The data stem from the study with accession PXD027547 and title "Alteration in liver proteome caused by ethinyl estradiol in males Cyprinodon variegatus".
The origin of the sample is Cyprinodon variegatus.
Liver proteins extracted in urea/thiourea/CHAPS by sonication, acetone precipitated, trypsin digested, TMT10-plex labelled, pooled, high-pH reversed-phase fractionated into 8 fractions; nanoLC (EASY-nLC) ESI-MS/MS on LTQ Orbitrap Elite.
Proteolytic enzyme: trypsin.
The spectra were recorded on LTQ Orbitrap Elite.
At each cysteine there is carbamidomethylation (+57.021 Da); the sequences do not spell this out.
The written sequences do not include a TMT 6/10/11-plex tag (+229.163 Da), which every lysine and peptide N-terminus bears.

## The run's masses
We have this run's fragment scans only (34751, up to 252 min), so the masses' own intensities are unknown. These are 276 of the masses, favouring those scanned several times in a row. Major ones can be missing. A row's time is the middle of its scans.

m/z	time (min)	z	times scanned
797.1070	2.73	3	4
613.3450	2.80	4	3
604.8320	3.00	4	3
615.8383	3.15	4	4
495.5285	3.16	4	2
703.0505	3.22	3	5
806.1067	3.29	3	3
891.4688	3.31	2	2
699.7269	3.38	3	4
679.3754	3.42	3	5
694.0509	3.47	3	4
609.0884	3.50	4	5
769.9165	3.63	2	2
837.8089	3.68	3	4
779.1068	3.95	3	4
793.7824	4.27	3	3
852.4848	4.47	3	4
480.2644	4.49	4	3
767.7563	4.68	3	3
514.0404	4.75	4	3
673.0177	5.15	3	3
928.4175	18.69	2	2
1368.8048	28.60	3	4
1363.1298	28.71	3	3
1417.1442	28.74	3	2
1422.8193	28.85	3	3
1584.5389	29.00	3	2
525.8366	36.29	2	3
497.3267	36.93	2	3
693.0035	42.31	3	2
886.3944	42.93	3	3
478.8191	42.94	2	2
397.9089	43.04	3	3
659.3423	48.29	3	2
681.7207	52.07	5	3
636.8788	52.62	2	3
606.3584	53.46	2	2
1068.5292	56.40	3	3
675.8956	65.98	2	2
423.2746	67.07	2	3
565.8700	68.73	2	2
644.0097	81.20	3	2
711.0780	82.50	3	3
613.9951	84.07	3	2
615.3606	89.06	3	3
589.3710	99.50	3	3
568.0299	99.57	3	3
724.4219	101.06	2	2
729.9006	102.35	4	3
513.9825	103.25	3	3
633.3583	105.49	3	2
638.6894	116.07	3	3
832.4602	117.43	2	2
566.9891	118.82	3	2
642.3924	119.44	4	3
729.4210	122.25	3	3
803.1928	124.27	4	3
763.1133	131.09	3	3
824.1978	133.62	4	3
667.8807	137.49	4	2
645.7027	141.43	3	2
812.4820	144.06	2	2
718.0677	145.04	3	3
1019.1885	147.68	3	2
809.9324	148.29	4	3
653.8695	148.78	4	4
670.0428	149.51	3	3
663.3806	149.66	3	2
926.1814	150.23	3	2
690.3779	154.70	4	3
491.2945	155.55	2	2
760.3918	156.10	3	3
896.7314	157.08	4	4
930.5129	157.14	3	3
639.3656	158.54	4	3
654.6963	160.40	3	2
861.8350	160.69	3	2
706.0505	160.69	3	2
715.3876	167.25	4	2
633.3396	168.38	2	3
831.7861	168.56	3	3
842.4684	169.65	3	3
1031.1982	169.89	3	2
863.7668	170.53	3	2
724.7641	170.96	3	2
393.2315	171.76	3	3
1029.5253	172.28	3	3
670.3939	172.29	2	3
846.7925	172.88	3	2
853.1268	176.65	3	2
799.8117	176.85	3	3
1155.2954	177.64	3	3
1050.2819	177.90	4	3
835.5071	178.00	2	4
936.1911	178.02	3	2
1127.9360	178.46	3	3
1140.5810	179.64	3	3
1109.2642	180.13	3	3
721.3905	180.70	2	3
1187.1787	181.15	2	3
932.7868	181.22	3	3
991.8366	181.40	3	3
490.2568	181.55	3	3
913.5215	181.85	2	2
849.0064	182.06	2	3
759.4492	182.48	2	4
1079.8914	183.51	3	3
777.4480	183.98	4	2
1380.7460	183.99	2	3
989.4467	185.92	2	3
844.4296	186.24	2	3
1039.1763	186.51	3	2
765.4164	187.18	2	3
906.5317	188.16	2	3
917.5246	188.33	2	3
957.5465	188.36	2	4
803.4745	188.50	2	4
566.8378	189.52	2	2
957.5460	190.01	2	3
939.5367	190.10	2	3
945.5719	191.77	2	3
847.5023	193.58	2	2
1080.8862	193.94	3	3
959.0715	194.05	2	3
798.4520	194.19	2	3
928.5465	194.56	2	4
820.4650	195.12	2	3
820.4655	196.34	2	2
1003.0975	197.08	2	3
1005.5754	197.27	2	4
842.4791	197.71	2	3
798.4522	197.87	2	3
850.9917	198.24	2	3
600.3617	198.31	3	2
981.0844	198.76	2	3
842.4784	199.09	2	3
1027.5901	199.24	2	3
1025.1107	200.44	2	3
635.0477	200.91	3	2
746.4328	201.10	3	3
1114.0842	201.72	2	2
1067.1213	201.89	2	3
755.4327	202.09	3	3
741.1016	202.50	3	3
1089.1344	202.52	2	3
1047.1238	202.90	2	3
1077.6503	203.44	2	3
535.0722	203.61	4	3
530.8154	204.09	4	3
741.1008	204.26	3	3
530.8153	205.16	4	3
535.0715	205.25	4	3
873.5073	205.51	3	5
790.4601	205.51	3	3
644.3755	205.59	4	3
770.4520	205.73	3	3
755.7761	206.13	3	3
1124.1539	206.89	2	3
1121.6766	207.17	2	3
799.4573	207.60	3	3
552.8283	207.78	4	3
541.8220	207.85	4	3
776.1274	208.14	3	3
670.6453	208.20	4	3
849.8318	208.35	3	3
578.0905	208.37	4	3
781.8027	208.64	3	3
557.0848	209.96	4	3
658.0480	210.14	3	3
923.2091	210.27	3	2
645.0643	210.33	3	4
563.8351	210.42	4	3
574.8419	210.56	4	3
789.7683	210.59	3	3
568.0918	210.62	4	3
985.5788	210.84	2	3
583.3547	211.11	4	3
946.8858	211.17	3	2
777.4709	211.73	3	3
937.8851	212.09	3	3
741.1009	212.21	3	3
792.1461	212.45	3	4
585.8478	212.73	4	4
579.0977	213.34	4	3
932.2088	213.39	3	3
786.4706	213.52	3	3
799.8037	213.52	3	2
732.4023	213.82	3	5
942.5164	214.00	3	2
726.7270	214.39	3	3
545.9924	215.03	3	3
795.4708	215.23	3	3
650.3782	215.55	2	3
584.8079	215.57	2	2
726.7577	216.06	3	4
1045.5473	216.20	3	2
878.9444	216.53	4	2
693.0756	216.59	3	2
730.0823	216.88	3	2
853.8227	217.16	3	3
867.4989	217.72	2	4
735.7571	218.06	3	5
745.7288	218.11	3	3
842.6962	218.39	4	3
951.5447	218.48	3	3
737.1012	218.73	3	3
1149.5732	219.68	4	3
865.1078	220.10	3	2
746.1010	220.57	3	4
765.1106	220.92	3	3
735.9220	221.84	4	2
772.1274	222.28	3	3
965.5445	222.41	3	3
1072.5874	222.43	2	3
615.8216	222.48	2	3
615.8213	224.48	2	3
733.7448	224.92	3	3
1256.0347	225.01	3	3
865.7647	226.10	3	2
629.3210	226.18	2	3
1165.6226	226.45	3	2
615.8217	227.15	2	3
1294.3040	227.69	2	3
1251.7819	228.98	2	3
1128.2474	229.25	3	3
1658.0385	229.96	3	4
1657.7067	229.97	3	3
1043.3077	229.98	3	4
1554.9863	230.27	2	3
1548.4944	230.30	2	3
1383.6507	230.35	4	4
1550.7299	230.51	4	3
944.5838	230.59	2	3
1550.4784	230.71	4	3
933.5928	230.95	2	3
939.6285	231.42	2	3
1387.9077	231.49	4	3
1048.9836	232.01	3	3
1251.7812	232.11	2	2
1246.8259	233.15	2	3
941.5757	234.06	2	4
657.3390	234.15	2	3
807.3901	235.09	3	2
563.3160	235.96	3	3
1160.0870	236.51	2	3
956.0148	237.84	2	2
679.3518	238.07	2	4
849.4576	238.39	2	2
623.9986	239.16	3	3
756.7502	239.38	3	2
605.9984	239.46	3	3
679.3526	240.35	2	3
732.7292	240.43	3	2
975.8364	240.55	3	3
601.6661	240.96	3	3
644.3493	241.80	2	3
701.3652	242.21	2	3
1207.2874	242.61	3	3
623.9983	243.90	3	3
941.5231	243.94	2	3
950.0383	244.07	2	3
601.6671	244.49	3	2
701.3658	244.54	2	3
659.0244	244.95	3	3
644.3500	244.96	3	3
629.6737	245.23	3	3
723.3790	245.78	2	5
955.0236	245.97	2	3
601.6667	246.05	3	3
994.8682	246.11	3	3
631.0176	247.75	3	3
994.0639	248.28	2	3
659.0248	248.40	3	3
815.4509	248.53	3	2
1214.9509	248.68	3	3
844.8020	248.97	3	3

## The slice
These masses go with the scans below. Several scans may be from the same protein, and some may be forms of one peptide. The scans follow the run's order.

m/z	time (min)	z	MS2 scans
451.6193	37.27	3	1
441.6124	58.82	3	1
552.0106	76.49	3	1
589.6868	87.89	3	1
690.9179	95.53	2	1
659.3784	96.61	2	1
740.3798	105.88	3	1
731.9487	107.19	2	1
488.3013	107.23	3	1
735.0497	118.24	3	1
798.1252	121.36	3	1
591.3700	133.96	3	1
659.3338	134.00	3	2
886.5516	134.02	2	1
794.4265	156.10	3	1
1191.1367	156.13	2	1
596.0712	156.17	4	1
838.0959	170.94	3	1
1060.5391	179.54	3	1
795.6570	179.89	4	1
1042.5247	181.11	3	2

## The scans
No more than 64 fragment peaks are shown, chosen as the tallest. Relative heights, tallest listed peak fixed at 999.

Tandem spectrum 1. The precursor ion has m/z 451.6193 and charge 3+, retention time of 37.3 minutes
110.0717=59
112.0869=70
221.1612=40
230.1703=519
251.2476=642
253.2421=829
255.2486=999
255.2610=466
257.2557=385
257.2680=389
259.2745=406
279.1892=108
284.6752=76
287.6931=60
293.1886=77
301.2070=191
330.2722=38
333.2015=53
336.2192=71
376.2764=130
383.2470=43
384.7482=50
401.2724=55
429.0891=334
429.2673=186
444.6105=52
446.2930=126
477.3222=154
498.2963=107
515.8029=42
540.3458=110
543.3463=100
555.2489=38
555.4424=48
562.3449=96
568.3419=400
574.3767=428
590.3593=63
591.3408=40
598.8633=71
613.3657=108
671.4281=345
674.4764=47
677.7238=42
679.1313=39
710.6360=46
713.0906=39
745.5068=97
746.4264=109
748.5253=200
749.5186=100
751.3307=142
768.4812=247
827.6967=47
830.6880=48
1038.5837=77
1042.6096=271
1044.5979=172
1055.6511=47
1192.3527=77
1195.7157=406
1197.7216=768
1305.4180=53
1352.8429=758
Plausible peptides: {"AQRPPPTK": 0.99}
Peak assignments: precursor at 1352.84, tag ion at 230.17, y3 at 574.38, b3-NH3 at 568.34, y4 at 671.43, y5 at 768.48, b1 at 301.21, b2 at 429.27, y2 at 477.32, y1 at 376.28, b3^2 at 293.19, b3-NH3^2 at 284.68, y4^2 at 336.22, Imm-R-NH3 at 112.09, y3^2 at 287.69, a2 at 401.27, b4-NH3^2 at 333.20, y5^2 at 384.75

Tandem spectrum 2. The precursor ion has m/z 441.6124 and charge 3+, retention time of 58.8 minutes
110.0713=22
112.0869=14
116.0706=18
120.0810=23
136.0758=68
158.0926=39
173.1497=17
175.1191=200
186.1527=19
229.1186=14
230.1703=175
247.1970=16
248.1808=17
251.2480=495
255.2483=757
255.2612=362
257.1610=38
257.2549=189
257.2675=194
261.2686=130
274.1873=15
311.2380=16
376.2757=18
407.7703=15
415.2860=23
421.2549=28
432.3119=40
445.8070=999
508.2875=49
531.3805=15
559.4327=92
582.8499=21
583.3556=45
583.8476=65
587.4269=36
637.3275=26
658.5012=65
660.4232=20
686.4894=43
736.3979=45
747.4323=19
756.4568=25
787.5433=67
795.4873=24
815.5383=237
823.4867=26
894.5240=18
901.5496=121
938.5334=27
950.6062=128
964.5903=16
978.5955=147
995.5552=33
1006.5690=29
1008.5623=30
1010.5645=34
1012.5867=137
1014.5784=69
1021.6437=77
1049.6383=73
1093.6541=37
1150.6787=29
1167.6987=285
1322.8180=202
Plausible peptides: {"KVEYAVR": 0.99}
Peak assignments: b3 at 815.54, precursor at 1322.82, y1 at 175.12, tag ion at 230.17, b4 at 978.60, a4 at 950.61, a1 at 559.43, a5 at 1021.64, b5 at 1049.64, Imm-Y at 136.08, a3 at 787.54, a2 at 658.50, y4 at 508.29, y6 at 736.40, b2 at 686.49, y1-NH3 at 158.09, y2-NH3 at 257.16, b1 at 587.43, y5 at 637.33, y2 at 274.19, Imm-R-NH3 at 112.09

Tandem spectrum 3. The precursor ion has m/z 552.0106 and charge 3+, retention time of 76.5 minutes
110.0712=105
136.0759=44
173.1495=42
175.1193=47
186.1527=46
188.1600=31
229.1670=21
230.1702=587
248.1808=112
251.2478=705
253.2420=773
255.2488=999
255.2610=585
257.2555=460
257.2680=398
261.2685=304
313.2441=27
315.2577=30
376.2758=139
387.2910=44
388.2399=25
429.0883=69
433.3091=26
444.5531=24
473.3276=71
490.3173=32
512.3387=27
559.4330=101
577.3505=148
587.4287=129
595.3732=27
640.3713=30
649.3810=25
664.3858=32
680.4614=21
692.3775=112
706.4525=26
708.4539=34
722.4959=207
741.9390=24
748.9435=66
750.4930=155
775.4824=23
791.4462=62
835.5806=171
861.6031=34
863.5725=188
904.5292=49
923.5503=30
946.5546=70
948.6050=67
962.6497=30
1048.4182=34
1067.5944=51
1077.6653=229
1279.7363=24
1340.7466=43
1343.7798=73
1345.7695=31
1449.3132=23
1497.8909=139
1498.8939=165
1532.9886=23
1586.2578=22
Plausible peptides: {"KYLVDSNK": 0.99}
Peak assignments: tag ion at 230.17, b5 at 1077.67, a2 at 722.50, b3 at 863.57, a3 at 835.58, b2 at 750.49, y3 at 577.35, y1 at 376.28, b1 at 587.43, y4 at 692.38, a1 at 559.43, y5 at 791.45, y7 at 1067.59, y6 at 904.53, Imm-Y at 136.08, y2 at 490.32, b4 at 962.65

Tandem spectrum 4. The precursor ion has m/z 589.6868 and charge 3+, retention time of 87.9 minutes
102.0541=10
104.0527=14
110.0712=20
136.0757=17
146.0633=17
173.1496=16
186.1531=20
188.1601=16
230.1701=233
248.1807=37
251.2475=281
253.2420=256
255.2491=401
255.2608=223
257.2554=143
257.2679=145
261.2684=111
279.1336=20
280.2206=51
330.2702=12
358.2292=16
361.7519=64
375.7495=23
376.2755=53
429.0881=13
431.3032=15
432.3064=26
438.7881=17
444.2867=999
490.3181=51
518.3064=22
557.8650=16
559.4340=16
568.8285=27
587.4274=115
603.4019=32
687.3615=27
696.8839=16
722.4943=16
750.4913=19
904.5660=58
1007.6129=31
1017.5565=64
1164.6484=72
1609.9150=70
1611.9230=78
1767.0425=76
Plausible peptides: {"KYPGMELNK": 0.90}
Peak assignments: tag ion at 230.17, b1 at 587.43, precursor at 1767.04, b6 at 1164.65, y7 at 1017.56, b4 at 904.57, y1 at 376.28, y2 at 490.32, y3 at 603.40, b2^2 at 375.75, b5^2 at 518.31, b2 at 750.49, Imm-Y at 136.08, a2 at 722.49, a1 at 559.43, Imm-M at 104.05, Imm-E at 102.05

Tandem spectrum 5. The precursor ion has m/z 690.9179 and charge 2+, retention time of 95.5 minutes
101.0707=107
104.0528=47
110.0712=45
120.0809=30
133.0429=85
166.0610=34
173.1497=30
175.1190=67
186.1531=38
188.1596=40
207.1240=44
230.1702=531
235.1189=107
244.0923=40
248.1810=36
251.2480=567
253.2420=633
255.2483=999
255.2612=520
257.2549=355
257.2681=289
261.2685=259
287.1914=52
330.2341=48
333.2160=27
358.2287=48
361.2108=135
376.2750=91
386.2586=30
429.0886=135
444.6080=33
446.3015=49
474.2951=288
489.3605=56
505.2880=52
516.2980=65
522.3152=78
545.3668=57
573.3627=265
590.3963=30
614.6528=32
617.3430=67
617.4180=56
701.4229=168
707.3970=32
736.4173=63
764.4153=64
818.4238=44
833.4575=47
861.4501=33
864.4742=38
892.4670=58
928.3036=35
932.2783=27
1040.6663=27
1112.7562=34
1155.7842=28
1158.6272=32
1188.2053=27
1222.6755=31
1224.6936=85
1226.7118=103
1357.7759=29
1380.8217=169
Plausible peptides: {"GATGTFQLK": 0.90}
Peak assignments: tag ion at 230.17, precursor at 1380.82, Imm-Q at 101.07, y1 at 376.28, b5 at 617.34, b4 at 516.30, b6 at 764.42, a6 at 736.42, b7 at 892.47, y3 at 617.42, y2 at 489.36, b1 at 287.19, b2 at 358.23, a2 at 330.23, a7 at 864.47, Imm-F at 120.08

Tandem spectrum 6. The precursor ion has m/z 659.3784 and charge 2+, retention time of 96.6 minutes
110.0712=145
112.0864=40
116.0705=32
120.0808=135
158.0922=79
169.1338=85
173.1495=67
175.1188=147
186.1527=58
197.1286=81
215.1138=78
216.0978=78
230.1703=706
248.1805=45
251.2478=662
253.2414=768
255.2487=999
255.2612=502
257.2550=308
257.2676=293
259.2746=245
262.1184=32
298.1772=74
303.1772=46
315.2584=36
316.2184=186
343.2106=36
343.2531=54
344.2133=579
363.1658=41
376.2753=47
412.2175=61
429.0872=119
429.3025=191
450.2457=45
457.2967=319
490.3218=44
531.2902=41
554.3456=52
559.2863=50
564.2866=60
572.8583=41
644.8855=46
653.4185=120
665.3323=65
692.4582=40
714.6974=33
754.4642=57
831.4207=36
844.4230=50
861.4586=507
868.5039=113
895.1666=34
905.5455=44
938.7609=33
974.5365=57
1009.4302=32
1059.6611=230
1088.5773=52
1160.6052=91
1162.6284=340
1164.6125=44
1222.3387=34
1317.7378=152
Plausible peptides: {"NIPVTNFAGR": 0.99}
Peak assignments: tag ion at 230.17, b1 at 344.21, y8 at 861.46, b2 at 457.30, a2 at 429.30, a1 at 316.22, precursor at 1317.74, y1 at 175.12, Imm-F at 120.08, b4 at 653.42, b6 at 868.50, y1-NH3 at 158.09, y2-NH3 at 215.11, int PVT at 298.18, y6 at 665.33, int PVTN at 412.22, y5 at 564.29, b5 at 754.46, y9 at 974.54, b3 at 554.35, int PVTNF at 559.29, y8-NH3 at 844.42, y3 at 303.18, y4 at 450.25, int TNF at 363.17, Imm-R-NH3 at 112.09

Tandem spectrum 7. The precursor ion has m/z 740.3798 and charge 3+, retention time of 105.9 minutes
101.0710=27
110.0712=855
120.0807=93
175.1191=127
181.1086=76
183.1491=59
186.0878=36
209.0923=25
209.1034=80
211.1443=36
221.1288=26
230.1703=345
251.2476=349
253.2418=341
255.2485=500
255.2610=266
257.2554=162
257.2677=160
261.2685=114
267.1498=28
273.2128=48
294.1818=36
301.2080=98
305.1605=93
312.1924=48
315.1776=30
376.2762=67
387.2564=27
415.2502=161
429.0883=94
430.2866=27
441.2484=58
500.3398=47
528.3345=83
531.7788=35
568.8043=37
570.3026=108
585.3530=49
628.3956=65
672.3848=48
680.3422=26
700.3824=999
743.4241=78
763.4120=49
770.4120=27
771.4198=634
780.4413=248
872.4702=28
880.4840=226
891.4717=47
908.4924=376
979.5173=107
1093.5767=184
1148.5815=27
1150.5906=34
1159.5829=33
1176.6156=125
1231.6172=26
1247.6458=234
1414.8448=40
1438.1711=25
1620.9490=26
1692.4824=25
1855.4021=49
Plausible peptides: {"ANIGDAHAM(ox)GQQPITFFR": 0.99}
Peak assignments: b5 at 700.38, Imm-H at 110.07, b6 at 771.42, tag ion at 230.17, y6 at 780.44, y11-CH4SO at 1247.65, y9 at 1093.58, b2 at 415.25, y1 at 175.12, y10-CH4SO at 1176.62, y4 at 570.30, b8 at 979.52, b1 at 301.21, Imm-F at 120.08, y2-NH3 at 305.16, b3 at 528.33, int AH at 209.10, a6 at 743.42, int AH-CO at 181.11, int PI-CO at 183.15, b4 at 585.35, y6-NH3 at 763.41, int PIT at 312.19, a1 at 273.21, a5 at 672.38, y7-NH3 at 891.47, a3 at 500.34, int PI at 211.14, int GQ at 186.09, int PIT-H2O at 294.18, a2 at 387.26, Imm-Q at 101.07

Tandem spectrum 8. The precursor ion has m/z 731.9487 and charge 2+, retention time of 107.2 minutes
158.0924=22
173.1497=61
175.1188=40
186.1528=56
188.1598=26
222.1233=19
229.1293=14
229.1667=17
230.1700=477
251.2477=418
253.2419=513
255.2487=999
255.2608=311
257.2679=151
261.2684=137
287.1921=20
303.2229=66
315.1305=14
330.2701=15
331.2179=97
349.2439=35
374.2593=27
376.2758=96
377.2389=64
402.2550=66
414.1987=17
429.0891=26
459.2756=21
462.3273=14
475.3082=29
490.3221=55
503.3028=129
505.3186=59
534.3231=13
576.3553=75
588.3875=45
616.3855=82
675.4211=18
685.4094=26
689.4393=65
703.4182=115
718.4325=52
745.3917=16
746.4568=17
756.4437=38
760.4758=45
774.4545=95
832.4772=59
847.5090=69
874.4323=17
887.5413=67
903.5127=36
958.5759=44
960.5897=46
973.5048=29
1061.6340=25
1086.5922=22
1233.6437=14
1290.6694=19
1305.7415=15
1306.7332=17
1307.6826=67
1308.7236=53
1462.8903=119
Plausible peptides: {"TATLSALAEK": 0.99}
Peak assignments: tag ion at 230.17, b3 at 503.30, precursor at 1462.89, b5 at 703.42, b1 at 331.22, y1 at 376.28, b6 at 774.45, b4 at 616.39, y3 at 576.36, y6 at 847.51, b7 at 887.54, b2 at 402.26, a1 at 303.22, y4 at 689.44, y2 at 505.32, y7 at 960.59, y5 at 760.48, a4 at 588.39, b8 at 958.58, b6-H2O at 756.44, a3 at 475.31, a2 at 374.26, b5-H2O at 685.41, y8 at 1061.63, a5 at 675.42, a6 at 746.46

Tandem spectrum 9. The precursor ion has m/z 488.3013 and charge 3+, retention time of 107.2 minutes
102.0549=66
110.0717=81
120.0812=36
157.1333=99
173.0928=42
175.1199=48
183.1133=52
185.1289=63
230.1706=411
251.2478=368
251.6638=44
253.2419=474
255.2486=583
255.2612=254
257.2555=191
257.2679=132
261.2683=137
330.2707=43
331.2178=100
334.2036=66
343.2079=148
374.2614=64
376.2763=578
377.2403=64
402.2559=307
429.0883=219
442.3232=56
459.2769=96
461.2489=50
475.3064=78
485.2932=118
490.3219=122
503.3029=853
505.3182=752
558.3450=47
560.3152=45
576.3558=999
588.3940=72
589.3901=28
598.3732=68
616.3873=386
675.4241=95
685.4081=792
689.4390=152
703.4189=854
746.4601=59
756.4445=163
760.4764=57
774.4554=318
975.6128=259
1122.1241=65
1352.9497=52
Same neutral mass as scan 8, in a different charge state and at about the same time. Recurring here: scan 8's b4, b5, b6, y1, y2, y3, y4 and y5.
Plausible peptides: {"TATLSALAEK": 0.99}
Peak assignments: y3 at 576.36, b5 at 703.42, b3 at 503.30, b5-H2O at 685.41, y2 at 505.32, y1 at 376.28, tag ion at 230.17, b4 at 616.39, b6 at 774.46, b2 at 402.26, b6-H2O at 756.44, y4 at 689.44, b3-H2O at 485.29, b1 at 331.22, int AL-CO at 157.13, a5 at 675.42, a3 at 475.31, a4 at 588.39, b4-H2O at 598.37, Imm-E at 102.05, a2 at 374.26, int AL at 185.13, a6 at 746.46, y5 at 760.48, y3-H2O at 558.35, int AT at 173.09

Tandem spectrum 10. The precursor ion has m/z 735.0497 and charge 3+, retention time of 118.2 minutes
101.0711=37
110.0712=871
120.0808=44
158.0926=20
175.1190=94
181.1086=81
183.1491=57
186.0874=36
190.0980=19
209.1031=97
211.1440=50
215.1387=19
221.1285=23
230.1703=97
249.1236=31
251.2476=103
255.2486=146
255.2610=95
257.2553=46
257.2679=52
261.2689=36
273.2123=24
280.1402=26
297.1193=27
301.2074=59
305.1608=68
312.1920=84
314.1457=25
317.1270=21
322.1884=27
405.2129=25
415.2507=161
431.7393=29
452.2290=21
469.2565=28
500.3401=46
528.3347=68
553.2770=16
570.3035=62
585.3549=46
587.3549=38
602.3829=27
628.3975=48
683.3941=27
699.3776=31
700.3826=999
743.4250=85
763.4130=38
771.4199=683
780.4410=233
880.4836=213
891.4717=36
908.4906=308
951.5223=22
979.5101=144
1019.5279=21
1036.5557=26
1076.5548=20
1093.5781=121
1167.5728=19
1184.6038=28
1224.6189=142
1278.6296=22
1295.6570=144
Relative to scan 7, the neutral mass is about 15.99 Da lighter. Shared peaks include scan 7's b4, b5, b6, b8, y1, y4, y6 and y9.
Plausible peptides: {"ANIGDAHAMGQQPITFFR": 0.99}
Peak assignments: b5 at 700.38, Imm-H at 110.07, b6 at 771.42, y6 at 780.44, b2 at 415.25, b8 at 979.51, y10 at 1224.62, y9 at 1093.58, int AH at 209.10, tag ion at 230.17, y1 at 175.12, a6 at 743.43, int PIT at 312.19, int AH-CO at 181.11, b3 at 528.33, y2-NH3 at 305.16, y4 at 570.30, b1 at 301.21, int PI-CO at 183.15, int PI at 211.14, a3 at 500.34, b4 at 585.35, Imm-F at 120.08, y6-NH3 at 763.41, Imm-Q at 101.07, int GQ at 186.09, y7-NH3 at 891.47, int TF at 249.12, y3 at 469.26, y2 at 322.19, y5 at 683.39, y8 at 1036.56, int AHA at 280.14, int GQQ at 314.15, a1 at 273.21, int TF-CO at 221.13, a8 at 951.52, int MGQ at 317.13, y3-NH3 at 452.23, y8-NH3 at 1019.53, y9-NH3 at 1076.55, y1-NH3 at 158.09, b10 at 1167.57, int IT at 215.14, y4-NH3 at 553.28

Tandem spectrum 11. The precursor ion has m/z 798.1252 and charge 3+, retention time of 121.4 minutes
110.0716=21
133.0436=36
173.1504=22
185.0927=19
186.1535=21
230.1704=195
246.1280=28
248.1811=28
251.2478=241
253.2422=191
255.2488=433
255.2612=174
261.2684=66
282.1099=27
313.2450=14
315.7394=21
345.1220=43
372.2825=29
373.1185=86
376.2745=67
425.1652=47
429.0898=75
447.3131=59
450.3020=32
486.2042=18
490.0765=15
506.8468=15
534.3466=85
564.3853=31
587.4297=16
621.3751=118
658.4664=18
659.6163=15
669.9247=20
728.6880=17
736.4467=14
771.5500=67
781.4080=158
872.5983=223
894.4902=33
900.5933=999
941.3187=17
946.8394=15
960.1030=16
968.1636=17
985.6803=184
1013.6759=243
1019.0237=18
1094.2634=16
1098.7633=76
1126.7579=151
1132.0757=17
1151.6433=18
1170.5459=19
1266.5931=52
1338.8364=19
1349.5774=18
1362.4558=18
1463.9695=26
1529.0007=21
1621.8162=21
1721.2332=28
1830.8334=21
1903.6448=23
Plausible peptides: {"KALEILPDCICSSAK": 0.99}
Peak assignments: b4 at 900.59, b5 at 1013.68, a4 at 872.60, tag ion at 230.17, a5 at 985.68, y5 at 781.41, b6 at 1126.76, y4 at 621.38, int PDC at 373.12, y3 at 534.35, a6 at 1098.76, y1 at 376.27, b3 at 771.55, y2 at 447.31, y9 at 1266.59, Imm-C(cam) at 133.04, y6 at 894.49, y12 at 1621.82, b8^2 at 669.92, b8 at 1338.84, int LPDC at 486.20, b2 at 658.47, b1 at 587.43

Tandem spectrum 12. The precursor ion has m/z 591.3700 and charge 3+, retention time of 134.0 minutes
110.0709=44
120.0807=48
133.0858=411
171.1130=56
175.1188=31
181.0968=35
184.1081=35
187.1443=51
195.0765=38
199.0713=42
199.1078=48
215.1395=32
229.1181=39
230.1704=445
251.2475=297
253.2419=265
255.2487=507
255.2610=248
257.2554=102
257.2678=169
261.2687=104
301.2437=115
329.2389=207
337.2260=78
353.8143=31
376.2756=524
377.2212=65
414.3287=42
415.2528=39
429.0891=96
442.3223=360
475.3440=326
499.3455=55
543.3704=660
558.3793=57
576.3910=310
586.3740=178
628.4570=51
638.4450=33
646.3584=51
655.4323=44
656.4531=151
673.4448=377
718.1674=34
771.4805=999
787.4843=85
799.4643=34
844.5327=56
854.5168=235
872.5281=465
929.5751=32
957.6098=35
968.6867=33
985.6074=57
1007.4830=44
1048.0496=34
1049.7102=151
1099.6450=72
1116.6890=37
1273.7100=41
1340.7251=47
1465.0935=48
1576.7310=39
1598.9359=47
Plausible peptides: {"VLTIDTINPTVK": 0.99}
Peak assignments: b5 at 771.48, b3 at 543.37, y1 at 376.28, b6 at 872.53, tag ion at 230.17, y4 at 673.44, b2 at 442.32, y2 at 475.34, y3 at 576.39, b6-H2O at 854.52, b1 at 329.24, b4 at 656.45, a1 at 301.24, y5 at 787.48, y4^2 at 337.23, b8 at 1099.65, y3-H2O at 558.38, b7 at 985.61, a6 at 844.53, int PT-CO at 171.11, int LT-CO at 187.14, a4 at 628.46, int PT at 199.11, y4-H2O at 655.43, a2 at 414.33, int ID at 229.12, int PT-H2O at 181.10, b4-H2O at 638.45, int LT at 215.14

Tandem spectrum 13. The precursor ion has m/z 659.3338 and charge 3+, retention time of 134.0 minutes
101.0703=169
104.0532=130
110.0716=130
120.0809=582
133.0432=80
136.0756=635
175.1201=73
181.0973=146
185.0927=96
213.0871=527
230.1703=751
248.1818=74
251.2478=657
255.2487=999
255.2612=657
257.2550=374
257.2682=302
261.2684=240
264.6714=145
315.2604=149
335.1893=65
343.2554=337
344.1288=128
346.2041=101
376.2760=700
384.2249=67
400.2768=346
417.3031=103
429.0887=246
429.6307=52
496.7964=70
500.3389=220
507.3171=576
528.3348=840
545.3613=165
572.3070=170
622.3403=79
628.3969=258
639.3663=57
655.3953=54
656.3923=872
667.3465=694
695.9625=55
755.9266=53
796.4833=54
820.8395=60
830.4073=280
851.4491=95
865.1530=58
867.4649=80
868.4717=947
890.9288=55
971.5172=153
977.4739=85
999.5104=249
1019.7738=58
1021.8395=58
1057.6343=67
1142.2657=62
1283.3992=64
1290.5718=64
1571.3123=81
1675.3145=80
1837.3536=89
Plausible peptides: {"LGQQPDMFYCMK": 0.99}
Peak assignments: b6 at 868.47, b4 at 656.39, b3 at 528.33, tag ion at 230.17, y1 at 376.28, y3 at 667.35, Imm-Y at 136.08, Imm-F at 120.08, y2 at 507.32, int PD at 213.09, b2 at 400.28, b1 at 343.26, y4 at 830.41, a4 at 628.40, b7 at 999.51, a3 at 500.34, Imm-Q at 101.07, a7 at 971.52, a1 at 315.26, Imm-M at 104.05, int PDM at 344.13, int PD-CO at 185.09, b6-NH3 at 851.45, y5 at 977.47, Imm-C(cam) at 133.04, b4-NH3 at 639.37

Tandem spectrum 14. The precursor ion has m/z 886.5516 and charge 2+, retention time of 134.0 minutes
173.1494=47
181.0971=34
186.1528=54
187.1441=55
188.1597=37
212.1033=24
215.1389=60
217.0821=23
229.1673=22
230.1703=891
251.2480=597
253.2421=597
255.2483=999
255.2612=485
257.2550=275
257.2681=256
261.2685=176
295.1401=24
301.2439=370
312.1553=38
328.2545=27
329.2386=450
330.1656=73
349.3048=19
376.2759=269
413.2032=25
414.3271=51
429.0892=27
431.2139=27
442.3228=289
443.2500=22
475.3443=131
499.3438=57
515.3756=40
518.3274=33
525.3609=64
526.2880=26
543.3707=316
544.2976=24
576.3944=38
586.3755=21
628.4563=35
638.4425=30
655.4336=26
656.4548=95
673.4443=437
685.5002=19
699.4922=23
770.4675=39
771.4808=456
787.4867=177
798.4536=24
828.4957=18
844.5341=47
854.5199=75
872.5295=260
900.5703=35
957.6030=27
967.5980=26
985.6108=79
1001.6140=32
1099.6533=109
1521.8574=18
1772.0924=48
Same neutral mass as scan 12, in a different charge state and at about the same time. Recurring here: scan 12's b6, b7, b8, y1, y2, y3, y4 and y5.
Plausible peptides: {"VLTIDTINPTVK": 0.99}
Peak assignments: tag ion at 230.17, b5 at 771.48, b1 at 329.24, y4 at 673.44, a1 at 301.24, b3 at 543.37, b2 at 442.32, y1 at 376.28, b6 at 872.53, y5 at 787.49, y2 at 475.34, b8 at 1099.65, b4 at 656.45, b7 at 985.61, b6-H2O at 854.52, int TID at 330.17, b3-H2O at 525.36, int LT at 215.14, int LT-CO at 187.14, a2 at 414.33, precursor at 1772.09, a6 at 844.53, a3 at 515.38, y5-NH3 at 770.47, int TID-H2O at 312.16, y3 at 576.39, y6 at 900.57, a4 at 628.46, y7 at 1001.61, b4-H2O at 638.44, int TIDT at 431.21, y4-H2O at 655.43, b7-H2O at 967.60, int NP at 212.10, int DT at 217.08, int LTID at 443.25

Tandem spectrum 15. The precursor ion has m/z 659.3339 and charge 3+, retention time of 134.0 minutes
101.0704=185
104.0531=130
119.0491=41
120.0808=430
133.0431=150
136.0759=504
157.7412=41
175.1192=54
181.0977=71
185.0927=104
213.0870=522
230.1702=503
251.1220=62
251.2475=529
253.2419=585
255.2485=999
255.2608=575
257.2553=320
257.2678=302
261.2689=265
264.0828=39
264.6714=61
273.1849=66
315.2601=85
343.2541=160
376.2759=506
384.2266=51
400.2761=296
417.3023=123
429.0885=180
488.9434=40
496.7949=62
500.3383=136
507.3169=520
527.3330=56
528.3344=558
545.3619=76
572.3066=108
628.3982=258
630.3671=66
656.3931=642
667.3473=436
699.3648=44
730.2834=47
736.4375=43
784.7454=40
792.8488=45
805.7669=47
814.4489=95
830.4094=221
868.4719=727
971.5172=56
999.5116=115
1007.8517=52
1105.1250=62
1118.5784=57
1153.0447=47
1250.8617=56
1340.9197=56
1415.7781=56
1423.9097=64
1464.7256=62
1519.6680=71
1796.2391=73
Same precursor as scan 13 and at about the same time. Shared peaks include scan 13's b3, b4, b6, b7, y1, y2, y3 and y4.
Plausible peptides: {"LGQQPDMFYCMK": 0.99}
Peak assignments: b6 at 868.47, b4 at 656.39, b3 at 528.33, int PD at 213.09, y2 at 507.32, y1 at 376.28, Imm-Y at 136.08, tag ion at 230.17, y3 at 667.35, Imm-F at 120.08, b2 at 400.28, a4 at 628.40, y4 at 830.41, Imm-Q at 101.07, b1 at 343.25, Imm-C(cam) at 133.04, a3 at 500.34, Imm-M at 104.05, b7 at 999.51, int PD-CO at 185.09, a1 at 315.26, a7 at 971.52

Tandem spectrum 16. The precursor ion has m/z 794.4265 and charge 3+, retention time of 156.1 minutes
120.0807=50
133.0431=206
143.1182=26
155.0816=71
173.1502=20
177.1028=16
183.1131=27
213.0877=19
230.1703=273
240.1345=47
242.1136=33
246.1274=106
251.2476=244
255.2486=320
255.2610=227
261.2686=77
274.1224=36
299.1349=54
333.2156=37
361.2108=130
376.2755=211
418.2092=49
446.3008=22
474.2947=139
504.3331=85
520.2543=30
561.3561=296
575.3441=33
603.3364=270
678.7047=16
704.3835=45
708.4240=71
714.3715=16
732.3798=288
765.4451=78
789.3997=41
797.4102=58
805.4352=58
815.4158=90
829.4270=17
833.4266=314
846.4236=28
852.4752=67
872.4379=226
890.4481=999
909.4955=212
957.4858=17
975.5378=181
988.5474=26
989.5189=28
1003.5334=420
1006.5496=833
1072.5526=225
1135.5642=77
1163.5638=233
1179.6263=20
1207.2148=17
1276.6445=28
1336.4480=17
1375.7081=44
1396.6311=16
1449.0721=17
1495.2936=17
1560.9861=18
Plausible peptides: {"MLEETGICLVPGSGFGQK": 0.99}
Peak assignments: b6 at 890.45, y8 at 1006.55, b7 at 1003.53, b5 at 833.43, y3 at 561.36, b4 at 732.38, tag ion at 230.17, b3 at 603.34, b8 at 1163.56, b6-H2O at 872.44, y7 at 909.50, y1 at 376.28, Imm-C(cam) at 133.04, a7 at 975.54, b2 at 474.29, b1 at 361.21, int IC-CO at 246.13, b5-H2O at 815.42, y2 at 504.33, y5 at 765.45, a8 at 1135.56, y4 at 708.42, int PG at 155.08, y6 at 852.48, a5 at 805.44, int PGSG at 299.13, Imm-F at 120.08, a4 at 704.38, b10 at 1375.71, a1 at 333.22, int IC at 274.12, a3 at 575.34, int PGS at 242.11, y8-NH3 at 989.52, b9 at 1276.64, y8-H2O at 988.55, a2 at 446.30, b4-H2O at 714.37

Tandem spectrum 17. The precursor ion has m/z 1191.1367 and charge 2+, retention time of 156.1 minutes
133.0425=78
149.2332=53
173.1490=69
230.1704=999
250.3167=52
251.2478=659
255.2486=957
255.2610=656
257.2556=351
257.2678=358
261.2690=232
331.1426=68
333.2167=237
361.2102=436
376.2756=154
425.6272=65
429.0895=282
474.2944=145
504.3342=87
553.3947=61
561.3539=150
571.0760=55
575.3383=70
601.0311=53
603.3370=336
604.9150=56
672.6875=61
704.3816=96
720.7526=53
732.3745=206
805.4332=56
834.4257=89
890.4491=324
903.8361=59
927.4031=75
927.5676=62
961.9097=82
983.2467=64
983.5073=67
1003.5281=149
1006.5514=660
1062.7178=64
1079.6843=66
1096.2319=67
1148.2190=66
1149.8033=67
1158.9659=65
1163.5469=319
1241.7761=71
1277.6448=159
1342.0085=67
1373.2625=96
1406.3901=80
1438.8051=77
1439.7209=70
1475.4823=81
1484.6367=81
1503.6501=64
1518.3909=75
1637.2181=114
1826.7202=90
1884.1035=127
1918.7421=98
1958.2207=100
The same neutral mass as scan 16, at another charge and at about the same time. The peaks in common include that scan's b3, b4, b6, b7, y1, y2, y3 and y8.
Plausible peptides: {"MLEETGICLVPGSGFGQK": 0.99}
Peak assignments: tag ion at 230.17, y8 at 1006.55, b1 at 361.21, b3 at 603.34, b6 at 890.45, a1 at 333.22, b4 at 732.37, y1 at 376.28, y3 at 561.35, b7 at 1003.53, b2 at 474.29, a4 at 704.38, y2 at 504.33, Imm-C(cam) at 133.04, a3 at 575.34, int GIC at 331.14

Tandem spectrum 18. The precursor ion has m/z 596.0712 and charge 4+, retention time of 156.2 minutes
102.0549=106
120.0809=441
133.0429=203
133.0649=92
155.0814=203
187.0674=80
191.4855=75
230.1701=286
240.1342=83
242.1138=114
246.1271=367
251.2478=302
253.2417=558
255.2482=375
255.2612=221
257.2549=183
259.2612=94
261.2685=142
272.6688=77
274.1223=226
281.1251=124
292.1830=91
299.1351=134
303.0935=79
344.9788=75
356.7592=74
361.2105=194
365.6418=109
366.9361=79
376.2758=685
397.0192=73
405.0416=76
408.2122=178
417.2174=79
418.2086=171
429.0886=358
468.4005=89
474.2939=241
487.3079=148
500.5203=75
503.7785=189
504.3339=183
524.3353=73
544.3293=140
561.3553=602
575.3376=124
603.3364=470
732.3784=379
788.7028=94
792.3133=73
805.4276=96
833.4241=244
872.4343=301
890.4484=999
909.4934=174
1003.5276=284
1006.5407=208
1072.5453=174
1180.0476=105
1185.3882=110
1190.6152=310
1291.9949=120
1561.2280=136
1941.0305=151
The same neutral mass as scan 16, in a different charge state and at about the same time. Shared peaks include scan 16's b5, b6, b7, y1, y2, y3, y7 and y8.
Plausible peptides: {"MLEETGICLVPGSGFGQK": 0.99}
Peak assignments: b6 at 890.45, y1 at 376.28, y3 at 561.36, b3 at 603.34, Imm-F at 120.08, b4 at 732.38, int IC-CO at 246.13, b6-H2O at 872.43, tag ion at 230.17, b7 at 1003.53, b5 at 833.42, b2 at 474.29, int IC at 274.12, y8 at 1006.54, Imm-C(cam) at 133.04, int PG at 155.08, b1 at 361.21, y8^2 at 503.78, y2 at 504.33, y7 at 909.49, y2-NH3 at 487.31, y3-NH3 at 544.33, int PGSG at 299.14, a3 at 575.34, int PGS at 242.11, Imm-E at 102.05, a5 at 805.43, y3-NH3^2 at 272.67

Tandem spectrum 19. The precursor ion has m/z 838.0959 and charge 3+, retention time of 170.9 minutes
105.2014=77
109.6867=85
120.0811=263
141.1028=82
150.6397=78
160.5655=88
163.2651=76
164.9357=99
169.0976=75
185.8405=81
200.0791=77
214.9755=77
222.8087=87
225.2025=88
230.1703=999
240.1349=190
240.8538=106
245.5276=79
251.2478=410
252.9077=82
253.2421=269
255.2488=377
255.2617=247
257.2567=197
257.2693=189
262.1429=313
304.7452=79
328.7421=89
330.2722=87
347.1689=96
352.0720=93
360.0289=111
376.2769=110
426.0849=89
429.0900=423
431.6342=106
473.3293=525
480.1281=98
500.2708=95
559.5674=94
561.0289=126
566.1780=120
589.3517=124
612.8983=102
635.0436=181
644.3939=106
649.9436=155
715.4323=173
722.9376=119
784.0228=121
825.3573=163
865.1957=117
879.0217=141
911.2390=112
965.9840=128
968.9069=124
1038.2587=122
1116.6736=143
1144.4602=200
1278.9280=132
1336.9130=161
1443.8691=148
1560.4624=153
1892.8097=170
Plausible peptides: unidentified

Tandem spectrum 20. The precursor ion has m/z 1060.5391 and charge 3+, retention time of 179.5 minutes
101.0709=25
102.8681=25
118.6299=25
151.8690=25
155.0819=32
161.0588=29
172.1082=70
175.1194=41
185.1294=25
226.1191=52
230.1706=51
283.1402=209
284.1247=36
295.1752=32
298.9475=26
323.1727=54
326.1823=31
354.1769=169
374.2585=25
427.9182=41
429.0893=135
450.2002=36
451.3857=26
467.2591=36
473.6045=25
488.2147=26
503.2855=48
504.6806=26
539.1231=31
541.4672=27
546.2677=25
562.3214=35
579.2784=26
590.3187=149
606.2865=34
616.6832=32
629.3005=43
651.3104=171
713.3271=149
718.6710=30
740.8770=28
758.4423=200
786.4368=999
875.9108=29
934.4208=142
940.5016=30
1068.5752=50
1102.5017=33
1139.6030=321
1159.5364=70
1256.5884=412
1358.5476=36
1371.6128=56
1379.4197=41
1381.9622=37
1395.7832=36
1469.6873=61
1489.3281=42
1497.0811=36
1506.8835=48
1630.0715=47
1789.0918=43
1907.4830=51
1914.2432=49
Plausible peptides: {"LCSPVPGQALMDLVVNPPQPGEPSYER": 0.90}
Peak assignments: b5 at 786.44, y11 at 1256.59, b9 at 1139.60, int PGQ at 283.14, a5 at 758.44, y5 at 651.31, int PGQA at 354.18, b3 at 590.32, y8 at 934.42, y10 at 1159.54, y13 at 1469.69, int PPQ at 323.17, int PQ at 226.12, tag ion at 230.17, b8 at 1068.58, b2 at 503.29, y1 at 175.12, y3-NH3 at 450.20, int PGQAL at 467.26, int PGE at 284.12, a3 at 562.32, int PPQPGE at 606.29, int PG at 155.08, b7 at 940.50, Imm-Q at 101.07, int AL at 185.13

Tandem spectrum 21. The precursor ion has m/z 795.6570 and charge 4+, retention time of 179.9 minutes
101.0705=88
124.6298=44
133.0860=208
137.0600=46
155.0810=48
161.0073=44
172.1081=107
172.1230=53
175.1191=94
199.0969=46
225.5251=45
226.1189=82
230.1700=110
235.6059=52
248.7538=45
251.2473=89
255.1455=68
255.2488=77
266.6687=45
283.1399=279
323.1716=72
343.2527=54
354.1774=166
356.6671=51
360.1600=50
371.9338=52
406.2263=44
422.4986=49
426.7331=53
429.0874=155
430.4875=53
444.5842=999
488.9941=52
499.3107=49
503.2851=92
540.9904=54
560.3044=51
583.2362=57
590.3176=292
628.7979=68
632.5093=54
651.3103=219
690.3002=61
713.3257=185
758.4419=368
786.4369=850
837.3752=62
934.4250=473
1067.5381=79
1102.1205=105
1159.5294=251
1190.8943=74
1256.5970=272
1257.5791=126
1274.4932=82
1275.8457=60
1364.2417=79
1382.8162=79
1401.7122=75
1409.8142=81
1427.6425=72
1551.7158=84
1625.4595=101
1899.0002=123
The same neutral mass as scan 20, at another charge and at about the same time. The peaks in common include that scan's b2, b3, b5, y1, y5, y8, y10 and y11.
Plausible peptides: {"LCSPVPGQALMDLVVNPPQPGEPSYER": 0.90}
Peak assignments: b5 at 786.44, y8 at 934.43, a5 at 758.44, b3 at 590.32, int PGQ at 283.14, y11 at 1256.60, y10 at 1159.53, y5 at 651.31, int PGQA at 354.18, tag ion at 230.17, y1 at 175.12, b2 at 503.29, Imm-Q at 101.07, int PPQ at 323.17, y11^2 at 628.80, y7 at 837.38, b1 at 343.25, int LMD at 360.16

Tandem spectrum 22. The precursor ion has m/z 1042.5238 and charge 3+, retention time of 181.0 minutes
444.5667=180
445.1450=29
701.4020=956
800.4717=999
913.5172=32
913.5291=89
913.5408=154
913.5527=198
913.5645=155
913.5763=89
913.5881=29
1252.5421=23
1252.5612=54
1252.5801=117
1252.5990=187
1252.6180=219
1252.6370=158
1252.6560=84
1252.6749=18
Plausible peptides: {"LTEQVLNTVDGISCNPVQGAMYSFPR": 0.60}
Peak assignments: b5 at 800.47, b4 at 701.40, y11 at 1252.62, b6 at 913.55

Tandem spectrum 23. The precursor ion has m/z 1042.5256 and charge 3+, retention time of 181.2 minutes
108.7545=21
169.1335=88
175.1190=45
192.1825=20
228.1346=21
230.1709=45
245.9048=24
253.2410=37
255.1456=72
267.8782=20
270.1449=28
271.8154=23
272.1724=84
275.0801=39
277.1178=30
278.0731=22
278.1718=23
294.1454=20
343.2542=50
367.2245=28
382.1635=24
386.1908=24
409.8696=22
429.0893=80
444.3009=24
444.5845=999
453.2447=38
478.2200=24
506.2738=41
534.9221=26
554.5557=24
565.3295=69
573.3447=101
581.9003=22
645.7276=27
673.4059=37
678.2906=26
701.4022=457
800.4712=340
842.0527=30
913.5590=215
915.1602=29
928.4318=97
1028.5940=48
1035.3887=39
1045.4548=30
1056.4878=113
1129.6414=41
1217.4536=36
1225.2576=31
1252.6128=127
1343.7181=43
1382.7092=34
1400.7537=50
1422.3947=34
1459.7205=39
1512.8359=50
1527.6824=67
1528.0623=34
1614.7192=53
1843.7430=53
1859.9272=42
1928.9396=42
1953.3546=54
Plausible peptides: {"LTEQVLNTVDGISCNPVQGAMYSFPR": 0.99}
Peak assignments: b4 at 701.40, b5 at 800.47, b6 at 913.56, y11 at 1252.61, y9 at 1056.49, b3 at 573.34, y8 at 928.43, y2 at 272.17, y2-NH3 at 255.15, b12 at 1512.84, b1 at 343.25, y1 at 175.12, tag ion at 230.17, y4 at 506.27, int CN at 275.08, int PVQGA at 453.24, a4 at 673.41, b2 at 444.30, int QV at 228.13

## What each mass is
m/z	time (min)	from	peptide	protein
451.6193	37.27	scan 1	AQRPPPTK	Heterochromatin protein 1-binding protein 3 (A0A3Q2GM78)
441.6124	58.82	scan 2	KVEYAVR	alanine transaminase (A0A3Q2EGZ6)
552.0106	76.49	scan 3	KYLVDSNK	Heterochromatin protein 1-binding protein 3 (A0A3Q2GM78)
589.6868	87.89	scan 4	KYPGMELNK	Heterochromatin protein 1-binding protein 3 (A0A3Q2GM78)
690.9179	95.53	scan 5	GATGTFQLK	Heterochromatin protein 1-binding protein 3 (A0A3Q2GM78)
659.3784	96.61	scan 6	NIPVTNFAGR	Heterochromatin protein 1-binding protein 3 (A0A3Q2GM78)
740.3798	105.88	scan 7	ANIGDAHAM(ox)GQQPITFFR	alanine transaminase (A0A3Q2EGZ6)
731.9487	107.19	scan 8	TATLSALAEK	alanine transaminase (A0A3Q2EGZ6)
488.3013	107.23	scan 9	TATLSALAEK	alanine transaminase (A0A3Q2EGZ6)
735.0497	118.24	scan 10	ANIGDAHAMGQQPITFFR	alanine transaminase (A0A3Q2EGZ6)
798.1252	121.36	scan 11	KALEILPDCICSSAK	T-complex protein 1 subunit theta (A0A3Q2GCH4)
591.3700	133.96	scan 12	VLTIDTINPTVK	alanine transaminase (A0A3Q2EGZ6)
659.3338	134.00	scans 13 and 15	LGQQPDMFYCMK	alanine transaminase (A0A3Q2EGZ6)
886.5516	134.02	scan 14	VLTIDTINPTVK	alanine transaminase (A0A3Q2EGZ6)
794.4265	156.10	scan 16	MLEETGICLVPGSGFGQK	alanine transaminase (A0A3Q2EGZ6)
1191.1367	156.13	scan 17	MLEETGICLVPGSGFGQK	alanine transaminase (A0A3Q2EGZ6)
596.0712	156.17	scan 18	MLEETGICLVPGSGFGQK	alanine transaminase (A0A3Q2EGZ6)
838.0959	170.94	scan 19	unassigned	-
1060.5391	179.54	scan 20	LCSPVPGQALMDLVVNPPQPGEPSYER	alanine transaminase (A0A3Q2EGZ6)
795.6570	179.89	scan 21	LCSPVPGQALMDLVVNPPQPGEPSYER	alanine transaminase (A0A3Q2EGZ6)
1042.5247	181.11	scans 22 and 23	LTEQVLNTVDGISCNPVQGAMYSFPR	alanine transaminase (A0A3Q2EGZ6)

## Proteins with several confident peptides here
- Scans 1, 3, 4, 5 and 6: 5 peptides of Heterochromatin protein 1-binding protein 3 (A0A3Q2GM78). These scans cover residues 131-140, 173-181, 293-301, 338-345 and 450-457 of its 628 residues.
- Scans 2, 7, 8, 9, 10, 12, 13, 14, 15, 16, 17, 18, 20, 21 and 23: 8 peptides of alanine transaminase (A0A3Q2EGZ6). These scans cover residues 40-58, 86-103, 368-394, 400-409, 412-437 and 451-480 of its 516 residues. Scan 22 may belong here too.